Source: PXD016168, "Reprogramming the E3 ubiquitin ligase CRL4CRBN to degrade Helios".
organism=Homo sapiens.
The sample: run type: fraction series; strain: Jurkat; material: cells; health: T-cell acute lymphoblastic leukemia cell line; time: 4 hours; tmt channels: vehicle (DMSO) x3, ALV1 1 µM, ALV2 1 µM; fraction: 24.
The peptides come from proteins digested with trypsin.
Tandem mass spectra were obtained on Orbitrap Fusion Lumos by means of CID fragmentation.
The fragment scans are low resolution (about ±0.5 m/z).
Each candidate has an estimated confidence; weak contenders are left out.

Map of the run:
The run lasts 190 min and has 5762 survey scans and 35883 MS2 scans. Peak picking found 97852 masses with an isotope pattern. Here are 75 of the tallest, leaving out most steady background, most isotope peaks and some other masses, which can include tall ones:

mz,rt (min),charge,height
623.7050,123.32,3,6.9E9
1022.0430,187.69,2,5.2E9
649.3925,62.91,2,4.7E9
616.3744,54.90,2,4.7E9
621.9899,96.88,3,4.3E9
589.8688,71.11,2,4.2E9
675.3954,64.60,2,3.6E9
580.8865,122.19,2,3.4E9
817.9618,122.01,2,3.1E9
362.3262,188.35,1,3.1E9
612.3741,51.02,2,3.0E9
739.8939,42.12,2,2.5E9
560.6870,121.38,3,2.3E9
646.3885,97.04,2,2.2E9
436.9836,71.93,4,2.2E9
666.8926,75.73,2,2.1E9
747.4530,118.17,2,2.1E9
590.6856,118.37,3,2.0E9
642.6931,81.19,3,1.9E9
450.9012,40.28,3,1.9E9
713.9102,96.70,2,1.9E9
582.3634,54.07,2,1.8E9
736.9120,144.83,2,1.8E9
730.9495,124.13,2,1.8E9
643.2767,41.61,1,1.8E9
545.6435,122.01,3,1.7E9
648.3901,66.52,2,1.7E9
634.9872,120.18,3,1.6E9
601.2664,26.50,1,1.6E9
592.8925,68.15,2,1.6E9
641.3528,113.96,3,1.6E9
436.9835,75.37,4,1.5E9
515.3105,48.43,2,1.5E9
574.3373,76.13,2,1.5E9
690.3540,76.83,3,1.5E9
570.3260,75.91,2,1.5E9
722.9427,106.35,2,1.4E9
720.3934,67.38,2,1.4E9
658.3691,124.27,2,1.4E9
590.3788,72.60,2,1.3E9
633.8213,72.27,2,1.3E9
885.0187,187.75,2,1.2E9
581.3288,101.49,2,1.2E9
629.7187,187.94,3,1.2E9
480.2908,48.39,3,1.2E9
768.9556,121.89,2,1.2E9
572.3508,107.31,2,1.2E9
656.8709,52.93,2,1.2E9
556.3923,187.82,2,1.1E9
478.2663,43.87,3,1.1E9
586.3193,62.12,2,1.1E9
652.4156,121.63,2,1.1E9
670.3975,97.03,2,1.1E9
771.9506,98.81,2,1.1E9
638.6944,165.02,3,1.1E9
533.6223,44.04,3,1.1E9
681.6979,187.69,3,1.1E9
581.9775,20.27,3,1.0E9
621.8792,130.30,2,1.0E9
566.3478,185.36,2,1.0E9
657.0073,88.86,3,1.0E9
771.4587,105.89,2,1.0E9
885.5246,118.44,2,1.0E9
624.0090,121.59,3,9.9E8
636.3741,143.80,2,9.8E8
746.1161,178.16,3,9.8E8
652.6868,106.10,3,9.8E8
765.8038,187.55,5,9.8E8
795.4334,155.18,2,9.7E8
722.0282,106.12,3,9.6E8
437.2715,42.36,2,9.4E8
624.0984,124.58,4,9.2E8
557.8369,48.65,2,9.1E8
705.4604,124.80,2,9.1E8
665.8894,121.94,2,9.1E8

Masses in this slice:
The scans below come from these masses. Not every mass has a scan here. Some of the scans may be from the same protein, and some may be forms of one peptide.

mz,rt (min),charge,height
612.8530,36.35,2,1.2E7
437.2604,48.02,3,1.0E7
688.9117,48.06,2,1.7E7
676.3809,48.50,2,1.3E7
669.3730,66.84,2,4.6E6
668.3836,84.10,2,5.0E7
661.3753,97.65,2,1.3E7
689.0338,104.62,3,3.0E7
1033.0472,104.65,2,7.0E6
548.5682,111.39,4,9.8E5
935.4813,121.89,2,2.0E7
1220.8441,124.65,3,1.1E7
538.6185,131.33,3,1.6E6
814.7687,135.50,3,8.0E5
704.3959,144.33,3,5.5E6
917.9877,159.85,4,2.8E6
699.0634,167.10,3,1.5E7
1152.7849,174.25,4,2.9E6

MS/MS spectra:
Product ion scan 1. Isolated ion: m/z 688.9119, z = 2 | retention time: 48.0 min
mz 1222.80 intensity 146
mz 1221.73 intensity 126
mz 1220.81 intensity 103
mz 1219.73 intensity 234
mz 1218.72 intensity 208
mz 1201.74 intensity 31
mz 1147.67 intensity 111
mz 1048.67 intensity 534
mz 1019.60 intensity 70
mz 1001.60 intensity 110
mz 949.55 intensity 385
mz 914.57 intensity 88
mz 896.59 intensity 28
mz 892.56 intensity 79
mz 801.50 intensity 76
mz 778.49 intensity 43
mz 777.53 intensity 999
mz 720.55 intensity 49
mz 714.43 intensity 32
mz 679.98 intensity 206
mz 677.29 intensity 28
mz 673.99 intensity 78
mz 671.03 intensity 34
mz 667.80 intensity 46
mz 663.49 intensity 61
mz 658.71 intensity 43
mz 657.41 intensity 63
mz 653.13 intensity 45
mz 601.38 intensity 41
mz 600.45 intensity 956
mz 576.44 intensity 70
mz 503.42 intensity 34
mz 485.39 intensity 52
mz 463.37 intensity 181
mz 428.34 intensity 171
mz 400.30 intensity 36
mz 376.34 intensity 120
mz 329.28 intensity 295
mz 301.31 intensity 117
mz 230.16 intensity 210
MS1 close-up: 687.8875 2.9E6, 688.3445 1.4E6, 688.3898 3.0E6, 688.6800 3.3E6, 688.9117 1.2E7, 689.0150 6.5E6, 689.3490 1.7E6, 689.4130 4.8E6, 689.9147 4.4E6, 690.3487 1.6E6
Putative peptide: [+229.1629]-VVGDGGSISK[+229.1629] (99%)
Identified fragments:
- y1, 376.34
- y2, 463.37
- y3, 576.44
- y4, 663.49
- y5, 720.55
- y6, 777.53
- y7, 892.56
- y8, 949.55
- y9, 1048.67
- b1, 329.28
- b2, 428.34
- b3, 485.39
- b4, 600.45
- b5, 657.41
- b6, 714.43
- b7, 801.50
- b8, 914.57
- b9, 1001.60
- b8-18, 896.59
- a1, 301.31
- a2, 400.30
- parent-18^2+, 679.98
- b4 iso1, 601.38
- y6 iso1, 778.49

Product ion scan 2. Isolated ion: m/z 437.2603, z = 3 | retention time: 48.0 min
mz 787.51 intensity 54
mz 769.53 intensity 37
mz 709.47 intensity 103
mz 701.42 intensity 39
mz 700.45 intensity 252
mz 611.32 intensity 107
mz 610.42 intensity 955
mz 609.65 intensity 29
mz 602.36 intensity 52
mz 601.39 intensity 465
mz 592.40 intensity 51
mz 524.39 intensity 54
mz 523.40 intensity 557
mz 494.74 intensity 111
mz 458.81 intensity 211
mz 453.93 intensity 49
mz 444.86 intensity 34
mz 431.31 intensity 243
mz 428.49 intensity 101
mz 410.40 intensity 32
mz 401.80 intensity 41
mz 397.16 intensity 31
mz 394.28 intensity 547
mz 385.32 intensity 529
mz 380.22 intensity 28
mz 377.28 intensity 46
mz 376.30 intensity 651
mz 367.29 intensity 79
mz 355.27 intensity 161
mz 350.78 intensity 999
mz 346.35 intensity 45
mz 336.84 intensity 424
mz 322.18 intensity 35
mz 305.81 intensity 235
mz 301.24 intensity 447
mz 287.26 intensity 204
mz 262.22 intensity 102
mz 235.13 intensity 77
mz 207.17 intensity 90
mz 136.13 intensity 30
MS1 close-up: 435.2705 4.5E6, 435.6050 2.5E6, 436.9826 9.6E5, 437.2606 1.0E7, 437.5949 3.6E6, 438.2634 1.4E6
Putative peptide: [+229.1629]-HAYVSFK[+229.1629] (99%)
Identified fragments:
- y1, 376.30
- y2, 523.40
- y2^2+, 262.22
- y3, 610.42
- y3^2+, 305.81
- y4, 709.47
- y4^2+, 355.27
- b1, 367.29
- b3, 601.39
- b3^2+, 301.24
- b4, 700.45
- b4^2+, 350.78
- b5, 787.51
- b5^2+, 394.28
- y3-18, 592.40
- y4-18^2+, 346.35
- b5-18, 769.53
- b5-18^2+, 385.32
- b6-18^2+, 458.81
- a2, 410.40
- parent-18^3+, 431.31
- immonium Y, 136.13
- y1 iso1, 377.28
- y2 iso1, 524.39
- b3 iso1, 602.36
- y3 iso1, 611.32
- b4 iso1, 701.42

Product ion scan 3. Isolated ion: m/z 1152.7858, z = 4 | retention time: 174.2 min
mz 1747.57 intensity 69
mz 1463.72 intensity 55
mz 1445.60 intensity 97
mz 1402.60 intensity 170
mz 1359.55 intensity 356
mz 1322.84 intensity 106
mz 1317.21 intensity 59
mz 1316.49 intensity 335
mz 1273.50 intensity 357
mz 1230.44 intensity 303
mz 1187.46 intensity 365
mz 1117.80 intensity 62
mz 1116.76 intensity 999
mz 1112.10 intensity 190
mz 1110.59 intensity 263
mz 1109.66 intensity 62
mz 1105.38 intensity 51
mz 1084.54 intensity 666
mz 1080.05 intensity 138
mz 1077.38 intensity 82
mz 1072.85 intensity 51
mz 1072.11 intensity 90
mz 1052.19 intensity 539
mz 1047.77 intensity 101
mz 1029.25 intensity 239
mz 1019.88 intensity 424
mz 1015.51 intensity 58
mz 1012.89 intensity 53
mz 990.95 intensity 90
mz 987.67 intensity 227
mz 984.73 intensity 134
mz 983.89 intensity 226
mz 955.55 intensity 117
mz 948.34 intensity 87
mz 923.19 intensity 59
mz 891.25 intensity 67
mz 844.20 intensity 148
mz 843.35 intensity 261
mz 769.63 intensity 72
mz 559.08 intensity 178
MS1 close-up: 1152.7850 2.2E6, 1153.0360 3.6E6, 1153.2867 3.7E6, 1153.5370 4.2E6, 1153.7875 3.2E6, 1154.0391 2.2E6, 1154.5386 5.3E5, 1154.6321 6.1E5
Putative peptide: [+229.1629]-SISEIK[+229.1629]PPNLFPLAPQEITHC[+57.0215]HDEDDDEEEEEEEE (60%); else something else (40%)
Identified fragments:
- y20^2+, 1273.50
- b6, 1116.76
- b6^2+, 559.08
- b10^2+, 769.63
- b13^2+, 948.34
- b14^2+, 983.89
- b11^2+ or y20-18^3+, 843.35
- b6 iso1, 1117.80

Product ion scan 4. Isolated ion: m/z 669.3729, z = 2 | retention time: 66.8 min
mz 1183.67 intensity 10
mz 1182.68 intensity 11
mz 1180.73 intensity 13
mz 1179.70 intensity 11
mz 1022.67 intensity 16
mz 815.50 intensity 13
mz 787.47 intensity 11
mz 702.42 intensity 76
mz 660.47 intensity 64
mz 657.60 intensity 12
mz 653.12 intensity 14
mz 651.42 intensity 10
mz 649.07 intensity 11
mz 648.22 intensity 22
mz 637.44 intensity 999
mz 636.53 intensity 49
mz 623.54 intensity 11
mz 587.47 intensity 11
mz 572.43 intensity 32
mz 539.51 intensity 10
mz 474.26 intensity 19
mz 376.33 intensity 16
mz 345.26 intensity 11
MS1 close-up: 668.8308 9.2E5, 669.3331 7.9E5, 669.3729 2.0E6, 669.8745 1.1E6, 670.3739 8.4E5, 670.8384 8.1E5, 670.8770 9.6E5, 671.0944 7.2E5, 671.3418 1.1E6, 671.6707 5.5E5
Putative peptide: [+229.1629]-DELDIM[+15.9949]K[+229.1629] (90%)
Identified fragments:
- y1, 376.33
- y3, 636.53
- b1, 345.26
- b2, 474.26
- b4, 702.42
- b5, 815.50
- parent-18^2+, 660.47

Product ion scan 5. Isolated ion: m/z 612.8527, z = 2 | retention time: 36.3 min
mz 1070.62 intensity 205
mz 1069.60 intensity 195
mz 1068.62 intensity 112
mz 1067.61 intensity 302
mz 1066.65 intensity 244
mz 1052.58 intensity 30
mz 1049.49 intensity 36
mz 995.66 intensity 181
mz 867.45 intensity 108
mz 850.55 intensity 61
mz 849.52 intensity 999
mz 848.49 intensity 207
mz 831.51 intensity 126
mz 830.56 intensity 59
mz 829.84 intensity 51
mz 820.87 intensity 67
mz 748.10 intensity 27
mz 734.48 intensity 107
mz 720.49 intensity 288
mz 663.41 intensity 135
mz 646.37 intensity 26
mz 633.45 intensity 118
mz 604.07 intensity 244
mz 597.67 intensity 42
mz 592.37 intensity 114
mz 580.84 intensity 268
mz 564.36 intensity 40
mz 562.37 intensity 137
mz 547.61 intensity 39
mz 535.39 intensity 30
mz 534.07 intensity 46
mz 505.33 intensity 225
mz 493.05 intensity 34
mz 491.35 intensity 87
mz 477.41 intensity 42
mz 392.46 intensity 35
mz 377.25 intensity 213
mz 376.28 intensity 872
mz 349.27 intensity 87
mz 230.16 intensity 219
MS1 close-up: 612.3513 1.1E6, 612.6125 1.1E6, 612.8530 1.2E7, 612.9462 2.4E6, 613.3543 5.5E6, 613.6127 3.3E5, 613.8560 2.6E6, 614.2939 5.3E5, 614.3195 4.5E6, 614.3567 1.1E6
Putative peptide: [+229.1629]-FQSAADK[+229.1629] (99%)
Identified fragments:
- y1, 376.28
- y2, 491.35
- y3, 562.37
- y4, 633.45
- y5, 720.49
- y6, 848.49
- b1, 377.25
- b2, 505.33
- b3, 592.37
- b4, 663.41
- b5, 734.48
- b6, 849.52
- y6-18, 830.56
- b4-17, 646.37
- a1, 349.27
- a2, 477.41
- a3, 564.36
- y6-17 or b6-18, 831.51
- parent-18^2+, 604.07
- b6 iso1, 850.55

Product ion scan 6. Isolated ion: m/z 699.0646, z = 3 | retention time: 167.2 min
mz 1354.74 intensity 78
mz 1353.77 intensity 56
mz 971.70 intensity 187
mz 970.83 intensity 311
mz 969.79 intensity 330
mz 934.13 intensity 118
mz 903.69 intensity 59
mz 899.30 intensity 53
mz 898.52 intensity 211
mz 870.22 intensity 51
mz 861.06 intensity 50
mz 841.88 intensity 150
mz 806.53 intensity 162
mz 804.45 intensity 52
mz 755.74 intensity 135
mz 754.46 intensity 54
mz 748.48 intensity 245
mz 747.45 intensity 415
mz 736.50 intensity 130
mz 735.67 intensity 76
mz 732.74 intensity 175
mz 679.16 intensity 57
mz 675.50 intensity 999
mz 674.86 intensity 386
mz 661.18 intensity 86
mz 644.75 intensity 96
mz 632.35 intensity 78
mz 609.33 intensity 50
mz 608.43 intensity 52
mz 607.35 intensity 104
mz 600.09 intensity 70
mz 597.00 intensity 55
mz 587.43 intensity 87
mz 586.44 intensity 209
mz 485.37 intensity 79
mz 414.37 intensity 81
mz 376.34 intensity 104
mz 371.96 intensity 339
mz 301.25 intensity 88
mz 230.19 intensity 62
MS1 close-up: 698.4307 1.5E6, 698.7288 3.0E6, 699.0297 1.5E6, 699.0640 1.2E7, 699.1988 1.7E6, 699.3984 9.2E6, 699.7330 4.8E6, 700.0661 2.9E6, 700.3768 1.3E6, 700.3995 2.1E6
Putative peptide: [+229.1629]-ALAFN[+0.9840]GVMFGDRPLK[+229.1629] (99%)
Identified fragments:
- y1, 376.34
- y3, 586.44
- y4^2+, 371.96
- y8^2+, 597.00
- y10^2+, 674.86
- y11^2+, 732.74
- y13^2+, 841.88
- b1, 301.25
- b2, 414.37
- b3, 485.37
- b4, 632.35
- b5, 747.45
- b6, 804.45
- b7, 903.69
- b11, 1353.77
- b12^2+, 755.74
- y3 iso1, 587.43
- b5 iso1, 748.48

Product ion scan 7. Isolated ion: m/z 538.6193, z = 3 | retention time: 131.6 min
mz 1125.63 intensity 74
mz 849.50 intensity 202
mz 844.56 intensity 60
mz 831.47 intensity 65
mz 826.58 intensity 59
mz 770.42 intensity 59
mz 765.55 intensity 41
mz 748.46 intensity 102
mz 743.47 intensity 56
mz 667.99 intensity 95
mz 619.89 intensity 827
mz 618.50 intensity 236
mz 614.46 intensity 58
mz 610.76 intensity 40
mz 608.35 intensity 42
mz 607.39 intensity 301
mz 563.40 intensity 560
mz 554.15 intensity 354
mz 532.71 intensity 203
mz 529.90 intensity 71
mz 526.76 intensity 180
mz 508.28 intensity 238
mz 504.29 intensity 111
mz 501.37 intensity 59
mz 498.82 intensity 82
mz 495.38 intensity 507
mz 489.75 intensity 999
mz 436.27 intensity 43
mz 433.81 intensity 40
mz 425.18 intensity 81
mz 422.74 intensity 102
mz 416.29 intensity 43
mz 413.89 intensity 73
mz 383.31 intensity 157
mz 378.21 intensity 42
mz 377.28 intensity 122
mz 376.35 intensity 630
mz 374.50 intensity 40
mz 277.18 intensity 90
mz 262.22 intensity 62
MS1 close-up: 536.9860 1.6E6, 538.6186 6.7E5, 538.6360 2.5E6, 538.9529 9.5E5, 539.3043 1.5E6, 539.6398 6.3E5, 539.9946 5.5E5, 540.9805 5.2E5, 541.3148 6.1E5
Putative peptide: [+229.1629]-SAIIETYVMDSR (99%)
Identified fragments:
- y2, 262.22
- y4, 508.28
- y5, 607.39
- y6, 770.42
- y7^2+, 436.27
- b3, 501.37
- b4, 614.46
- b5, 743.47
- b6, 844.56
- b6^2+, 422.74
- b7^2+, 504.29
- b8^2+, 554.15
- b6-18, 826.58
- b6-18^2+, 413.89
- b7-18^2+, 495.38
- b10-18^2+, 667.99
- parent-18^3+, 532.71
- y5 iso1, 608.35

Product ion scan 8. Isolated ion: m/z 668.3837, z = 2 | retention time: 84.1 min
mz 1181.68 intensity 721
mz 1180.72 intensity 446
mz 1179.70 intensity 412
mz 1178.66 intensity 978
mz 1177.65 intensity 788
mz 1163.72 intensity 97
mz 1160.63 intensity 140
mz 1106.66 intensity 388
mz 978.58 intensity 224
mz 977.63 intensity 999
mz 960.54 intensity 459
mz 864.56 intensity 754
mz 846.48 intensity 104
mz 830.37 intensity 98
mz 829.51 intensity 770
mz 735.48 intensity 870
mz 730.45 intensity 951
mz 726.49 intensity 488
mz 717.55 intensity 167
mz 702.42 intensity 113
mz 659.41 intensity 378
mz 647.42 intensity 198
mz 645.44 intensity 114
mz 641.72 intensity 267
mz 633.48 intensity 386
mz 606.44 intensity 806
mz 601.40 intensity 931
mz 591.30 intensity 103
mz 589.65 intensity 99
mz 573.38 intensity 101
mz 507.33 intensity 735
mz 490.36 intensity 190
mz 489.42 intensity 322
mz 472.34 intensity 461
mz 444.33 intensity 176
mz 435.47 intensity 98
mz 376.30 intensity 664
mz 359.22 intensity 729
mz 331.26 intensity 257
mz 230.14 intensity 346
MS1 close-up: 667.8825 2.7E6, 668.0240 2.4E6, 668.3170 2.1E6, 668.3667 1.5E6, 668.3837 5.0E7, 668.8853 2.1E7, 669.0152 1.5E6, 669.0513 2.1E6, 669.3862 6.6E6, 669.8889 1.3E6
Putative peptide: [+229.1629]-ELEEVMK[+229.1629] (99%)
Identified fragments:
- y1, 376.30
- y2, 507.33
- y3, 606.44
- y4, 735.48
- y5, 864.56
- y6, 977.63
- b1, 359.22
- b2, 472.34
- b3, 601.40
- b4, 730.45
- b5, 829.51
- b6, 960.54
- y4-18, 717.55
- y5-18, 846.48
- a1, 331.26
- a2, 444.33
- a3, 573.38
- a4, 702.42
- y6^2+ or y2-18, 489.42
- parent-18^2+, 659.41
- b5 iso1, 830.37
- y6 iso1, 978.58

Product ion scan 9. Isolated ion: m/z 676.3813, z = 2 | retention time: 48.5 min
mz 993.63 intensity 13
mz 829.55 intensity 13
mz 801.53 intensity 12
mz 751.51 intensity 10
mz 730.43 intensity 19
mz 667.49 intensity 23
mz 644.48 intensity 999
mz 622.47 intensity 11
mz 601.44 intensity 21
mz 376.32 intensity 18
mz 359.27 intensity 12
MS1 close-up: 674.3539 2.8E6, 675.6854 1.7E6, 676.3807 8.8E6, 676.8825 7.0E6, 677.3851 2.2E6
Against scan 8, this peptide measures about 16.00 Da heavier. The peaks in common include that scan's b3, b4, b5 and y1. Shifted by that mass: scan 8's y3 to 622.47.
Putative peptide: [+229.1629]-ELEEVM[+15.9949]K[+229.1629] (90%)
Identified fragments:
- y1, 376.32
- y3, 622.47
- b3, 601.44
- b4, 730.43
- b5, 829.55
- parent-18^2+, 667.49

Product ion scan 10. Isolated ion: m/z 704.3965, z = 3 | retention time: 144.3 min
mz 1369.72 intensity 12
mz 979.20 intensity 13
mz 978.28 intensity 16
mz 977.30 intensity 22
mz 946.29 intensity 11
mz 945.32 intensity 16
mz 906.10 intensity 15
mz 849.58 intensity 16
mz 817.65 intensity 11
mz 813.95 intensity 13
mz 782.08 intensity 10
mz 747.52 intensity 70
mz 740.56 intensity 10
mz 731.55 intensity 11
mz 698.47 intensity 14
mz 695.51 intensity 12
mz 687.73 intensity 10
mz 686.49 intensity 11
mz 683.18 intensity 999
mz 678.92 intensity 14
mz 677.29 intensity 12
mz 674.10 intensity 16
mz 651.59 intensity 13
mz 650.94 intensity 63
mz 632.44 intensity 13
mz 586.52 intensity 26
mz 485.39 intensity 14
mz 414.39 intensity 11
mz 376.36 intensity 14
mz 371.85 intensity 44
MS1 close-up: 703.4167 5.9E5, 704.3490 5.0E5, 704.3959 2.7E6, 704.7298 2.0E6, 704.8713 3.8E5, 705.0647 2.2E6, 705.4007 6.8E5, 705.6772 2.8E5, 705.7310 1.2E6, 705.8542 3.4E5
Relative to scan 6, the neutral mass is about 16.00 Da heavier. The peaks in common include that scan's b5, y3 and y4^2+. Moved by the same mass, divided by the ion's charge: that scan's b11 to 1369.72, y10^2+ to 683.18.
Putative peptide: [+229.1629]-ALAFN[+0.9840]GVM[+15.9949]FGDRPLK[+229.1629] (98%)
Identified fragments:
- y3, 586.52
- y4^2+, 371.85
- y10^2+, 683.18
- b5, 747.52
- b11, 1369.72

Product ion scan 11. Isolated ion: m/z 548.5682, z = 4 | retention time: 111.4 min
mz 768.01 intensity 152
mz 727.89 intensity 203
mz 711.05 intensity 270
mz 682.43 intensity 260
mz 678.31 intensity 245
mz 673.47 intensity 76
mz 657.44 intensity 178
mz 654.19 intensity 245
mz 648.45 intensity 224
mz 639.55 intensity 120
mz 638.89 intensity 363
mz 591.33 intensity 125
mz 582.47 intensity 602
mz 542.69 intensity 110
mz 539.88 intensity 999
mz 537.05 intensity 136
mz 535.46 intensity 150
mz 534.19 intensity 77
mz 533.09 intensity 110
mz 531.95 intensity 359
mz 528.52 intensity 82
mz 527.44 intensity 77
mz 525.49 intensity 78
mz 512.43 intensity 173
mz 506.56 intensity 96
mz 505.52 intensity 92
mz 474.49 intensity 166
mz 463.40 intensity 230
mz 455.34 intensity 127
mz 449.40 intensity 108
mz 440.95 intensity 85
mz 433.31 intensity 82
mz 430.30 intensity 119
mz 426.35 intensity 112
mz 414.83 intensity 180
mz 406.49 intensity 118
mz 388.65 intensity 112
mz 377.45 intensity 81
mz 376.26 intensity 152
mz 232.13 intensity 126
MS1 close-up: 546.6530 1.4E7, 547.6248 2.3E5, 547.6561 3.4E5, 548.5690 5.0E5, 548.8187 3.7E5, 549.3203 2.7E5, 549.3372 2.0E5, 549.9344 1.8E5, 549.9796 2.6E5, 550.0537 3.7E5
Putative peptide: [+229.1629]-LSLNNGSITHLVIRPN[+0.9840]GR (90%)
Identified fragments:
- y2, 232.13
- y8^2+, 463.40
- y9^2+, 531.95
- y10^2+, 582.47
- y11^2+, 638.89
- y12^2+, 682.43
- y13^2+, 711.05
- y13^3+, 474.49
- y14^2+, 768.01
- b2, 430.30
- b4, 657.44
- b3-18, 525.49

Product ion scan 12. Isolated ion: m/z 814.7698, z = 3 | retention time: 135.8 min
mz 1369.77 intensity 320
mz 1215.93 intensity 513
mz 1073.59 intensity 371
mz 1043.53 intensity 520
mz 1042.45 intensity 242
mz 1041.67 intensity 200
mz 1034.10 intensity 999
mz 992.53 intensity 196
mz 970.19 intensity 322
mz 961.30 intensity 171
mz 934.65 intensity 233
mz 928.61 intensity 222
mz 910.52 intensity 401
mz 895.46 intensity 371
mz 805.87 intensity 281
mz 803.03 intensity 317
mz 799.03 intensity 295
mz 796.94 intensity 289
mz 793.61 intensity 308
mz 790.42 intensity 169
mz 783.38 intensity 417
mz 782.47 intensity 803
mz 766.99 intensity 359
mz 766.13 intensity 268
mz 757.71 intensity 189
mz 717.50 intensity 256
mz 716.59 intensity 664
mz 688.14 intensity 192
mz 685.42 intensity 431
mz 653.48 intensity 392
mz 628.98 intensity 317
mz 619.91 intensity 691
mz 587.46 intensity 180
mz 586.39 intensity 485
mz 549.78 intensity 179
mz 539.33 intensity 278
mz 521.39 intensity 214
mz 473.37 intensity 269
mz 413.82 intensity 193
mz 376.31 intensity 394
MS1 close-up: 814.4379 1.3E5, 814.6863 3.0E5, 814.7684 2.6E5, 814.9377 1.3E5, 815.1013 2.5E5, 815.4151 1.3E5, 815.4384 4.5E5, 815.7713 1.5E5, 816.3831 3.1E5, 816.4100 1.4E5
Putative peptide: [+229.1629]-SLGTQPDLGSALYQENYK[+229.1629] (99%)
Identified fragments:
- y1, 376.31
- y2, 539.33
- y3, 653.48
- y4, 782.47
- y5, 910.52
- y6, 1073.59
- b5, 716.59
- b7, 928.61
- b8, 1041.67
- b9^2+, 549.78
- b11^2+, 628.98
- b12, 1369.77
- b12^2+, 685.42
- b13^2+, 766.99
- b15^2+, 895.46
- b17^2+, 1034.10
- b11-18^2+, 619.91
- y2-18 or b8^2+, 521.39
- y11^2+ or b13-18^2+, 757.71
- b5 iso1, 717.50
- y4 iso1, 783.38

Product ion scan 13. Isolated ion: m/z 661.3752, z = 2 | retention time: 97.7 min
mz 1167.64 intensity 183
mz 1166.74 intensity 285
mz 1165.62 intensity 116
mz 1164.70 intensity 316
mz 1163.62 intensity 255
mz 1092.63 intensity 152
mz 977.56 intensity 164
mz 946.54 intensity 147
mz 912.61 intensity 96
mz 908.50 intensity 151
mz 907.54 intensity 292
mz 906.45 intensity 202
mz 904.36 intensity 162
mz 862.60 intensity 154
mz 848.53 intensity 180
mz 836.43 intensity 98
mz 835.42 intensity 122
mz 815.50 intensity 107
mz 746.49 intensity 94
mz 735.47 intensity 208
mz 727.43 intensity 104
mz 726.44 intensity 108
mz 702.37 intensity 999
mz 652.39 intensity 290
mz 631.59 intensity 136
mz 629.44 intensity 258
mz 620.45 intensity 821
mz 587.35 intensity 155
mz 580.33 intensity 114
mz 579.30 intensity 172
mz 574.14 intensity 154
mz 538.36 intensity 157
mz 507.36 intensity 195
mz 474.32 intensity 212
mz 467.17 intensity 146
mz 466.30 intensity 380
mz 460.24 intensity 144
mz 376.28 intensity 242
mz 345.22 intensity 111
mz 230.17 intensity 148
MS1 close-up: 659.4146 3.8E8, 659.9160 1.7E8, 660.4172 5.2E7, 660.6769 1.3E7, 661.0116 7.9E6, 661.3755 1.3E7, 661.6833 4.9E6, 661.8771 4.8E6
Relative to scan 4, this peptide measures about 16.00 Da lighter. Recurring here: that scan's b1, b2, b4, b5 and y1. Moved by the same mass: that scan's y3 to 620.45.
Putative peptide: [+229.1629]-DELDIMK[+229.1629] (99%)
Identified fragments:
- y1, 376.28
- y2, 507.36
- y3, 620.45
- y4, 735.47
- y5, 848.53
- y6, 977.56
- b1, 345.22
- b2, 474.32
- b3, 587.35
- b4, 702.37
- b5, 815.50
- b6, 946.54
- parent-18^2+, 652.39

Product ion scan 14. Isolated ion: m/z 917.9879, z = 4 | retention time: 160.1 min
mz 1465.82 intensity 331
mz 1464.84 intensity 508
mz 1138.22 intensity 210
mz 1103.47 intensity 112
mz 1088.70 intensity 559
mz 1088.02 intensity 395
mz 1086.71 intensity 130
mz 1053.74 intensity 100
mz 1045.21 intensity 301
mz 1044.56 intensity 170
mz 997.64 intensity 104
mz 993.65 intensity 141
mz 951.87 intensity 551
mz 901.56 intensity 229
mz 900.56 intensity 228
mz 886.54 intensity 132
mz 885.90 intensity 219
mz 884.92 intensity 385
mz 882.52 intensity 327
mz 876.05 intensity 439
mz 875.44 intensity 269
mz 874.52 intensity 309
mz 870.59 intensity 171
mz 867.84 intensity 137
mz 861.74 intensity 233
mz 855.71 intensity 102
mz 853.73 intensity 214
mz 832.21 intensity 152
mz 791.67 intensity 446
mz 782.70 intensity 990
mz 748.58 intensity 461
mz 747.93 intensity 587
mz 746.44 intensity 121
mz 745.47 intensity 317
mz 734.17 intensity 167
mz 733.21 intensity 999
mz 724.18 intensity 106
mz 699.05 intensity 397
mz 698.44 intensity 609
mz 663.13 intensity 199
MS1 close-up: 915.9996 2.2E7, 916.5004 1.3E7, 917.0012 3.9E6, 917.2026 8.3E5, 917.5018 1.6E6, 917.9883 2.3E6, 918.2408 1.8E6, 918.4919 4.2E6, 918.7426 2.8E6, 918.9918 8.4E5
Putative peptide: [+229.1629]-INNAHTIGC[+57.0215]NAVSWAPAVVPGSLIDHPSGQK[+229.1629] (90%)
Identified fragments:
- y5, 745.47
- y6, 882.52
- y7, 997.64
- y12, 1464.84
- y12^2+, 733.21
- y14^2+, 832.21
- y15^2+, 867.84
- y17^2+, 951.87
- y19^2+, 1088.02
- b7, 993.65
- b10^2+, 663.13
- b11^2+, 698.44
- b12^2+, 747.93
- b13^2+, 791.67
- b14^2+, 884.92
- b18^2+, 1053.74
- b19^2+, 1103.47
- y21^3+ or y13^2+, 782.70
- y18^2+ or b18-18^2+, 1044.56
- y5 iso1, 746.44
- y12 iso1, 1465.82

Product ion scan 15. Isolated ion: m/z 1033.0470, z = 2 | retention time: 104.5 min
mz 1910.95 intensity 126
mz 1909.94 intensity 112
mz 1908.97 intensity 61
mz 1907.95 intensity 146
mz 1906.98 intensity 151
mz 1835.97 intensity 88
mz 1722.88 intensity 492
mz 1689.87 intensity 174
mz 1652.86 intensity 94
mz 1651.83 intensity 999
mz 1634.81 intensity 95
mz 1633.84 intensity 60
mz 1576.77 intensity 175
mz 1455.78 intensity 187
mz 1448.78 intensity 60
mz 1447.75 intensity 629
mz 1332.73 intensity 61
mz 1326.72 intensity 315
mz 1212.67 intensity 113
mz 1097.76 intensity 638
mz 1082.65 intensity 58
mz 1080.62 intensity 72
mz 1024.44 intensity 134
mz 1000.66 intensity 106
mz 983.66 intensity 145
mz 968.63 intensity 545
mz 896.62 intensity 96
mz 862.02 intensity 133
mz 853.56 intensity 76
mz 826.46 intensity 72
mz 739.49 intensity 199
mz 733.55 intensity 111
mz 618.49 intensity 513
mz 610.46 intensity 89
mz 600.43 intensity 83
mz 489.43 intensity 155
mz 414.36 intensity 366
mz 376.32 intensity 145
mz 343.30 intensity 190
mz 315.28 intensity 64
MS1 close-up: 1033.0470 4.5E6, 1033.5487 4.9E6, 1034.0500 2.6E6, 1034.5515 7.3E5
Putative peptide: [+229.1629]-IAPVENDNSYDELK[+229.1629] (99%)
Identified fragments:
- y1, 376.32
- y2, 489.43
- y3, 618.49
- y4, 733.55
- y5, 896.62
- y6, 983.66
- y7, 1097.76
- y8, 1212.67
- y9, 1326.72
- y10, 1455.78
- y12, 1651.83
- y12^2+, 826.46
- y13, 1722.88
- y13^2+, 862.02
- b1, 343.30
- b2, 414.36
- b4, 610.46
- b5, 739.49
- b6, 853.56
- b7, 968.63
- b8, 1082.65
- b10, 1332.73
- b11, 1447.75
- b12, 1576.77
- b13, 1689.87
- y3-18, 600.43
- y7-17, 1080.62
- y12-18, 1633.84
- y12-17, 1634.81
- a1, 315.28
- parent-18^2+, 1024.44
- b11 iso1, 1448.78
- y12 iso1, 1652.86

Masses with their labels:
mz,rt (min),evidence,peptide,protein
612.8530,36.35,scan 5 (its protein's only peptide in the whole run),[+229.1629]-FQSAADK[+229.1629],MAX (rests on one peptide)
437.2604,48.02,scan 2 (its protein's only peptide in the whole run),[+229.1629]-HAYVSFK[+229.1629],PJA2 (rests on one peptide)
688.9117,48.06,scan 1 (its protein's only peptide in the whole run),[+229.1629]-VVGDGGSISK[+229.1629],TUBE1 (rests on one peptide)
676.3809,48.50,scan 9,[+229.1629]-ELEEVM[+15.9949]K[+229.1629],SREK1
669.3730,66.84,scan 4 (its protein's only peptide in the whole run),[+229.1629]-DELDIM[+15.9949]K[+229.1629],TRAPPC6B (rests on one peptide)
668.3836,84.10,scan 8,[+229.1629]-ELEEVMK[+229.1629],SREK1
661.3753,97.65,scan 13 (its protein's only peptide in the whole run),[+229.1629]-DELDIMK[+229.1629],TRAPPC6B (rests on one peptide)
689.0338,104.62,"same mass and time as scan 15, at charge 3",[+229.1629]-IAPVENDNSYDELK[+229.1629],PSME4
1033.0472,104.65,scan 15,[+229.1629]-IAPVENDNSYDELK[+229.1629],PSME4
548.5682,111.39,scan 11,[+229.1629]-LSLNNGSITHLVIRPN[+0.9840]GR,PGAM5
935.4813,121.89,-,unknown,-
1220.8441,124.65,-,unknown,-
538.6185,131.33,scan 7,[+229.1629]-SAIIETYVMDSR,GRIPAP1
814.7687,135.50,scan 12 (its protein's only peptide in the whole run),[+229.1629]-SLGTQPDLGSALYQENYK[+229.1629],MCCC2 (rests on one peptide)
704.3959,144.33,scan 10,[+229.1629]-ALAFN[+0.9840]GVM[+15.9949]FGDRPLK[+229.1629],SREK1
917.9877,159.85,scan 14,[+229.1629]-INNAHTIGC[+57.0215]NAVSWAPAVVPGSLIDHPSGQK[+229.1629],SEC13
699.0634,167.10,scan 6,[+229.1629]-ALAFN[+0.9840]GVMFGDRPLK[+229.1629],SREK1
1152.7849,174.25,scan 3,[+229.1629]-SISEIK[+229.1629]PPNLFPLAPQEITHC[+57.0215]HDEDDDEEEEEEEE (uncertain),"NT5C2, if the peptide is right"

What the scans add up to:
- Scans 6, 8, 9 and 10: 2 peptides of Splicing regulatory glutamine/lysine-rich protein 1 (SREK1, Q8WXA9). These scans cover residues 122-136 and 158-164 of its 508 residues.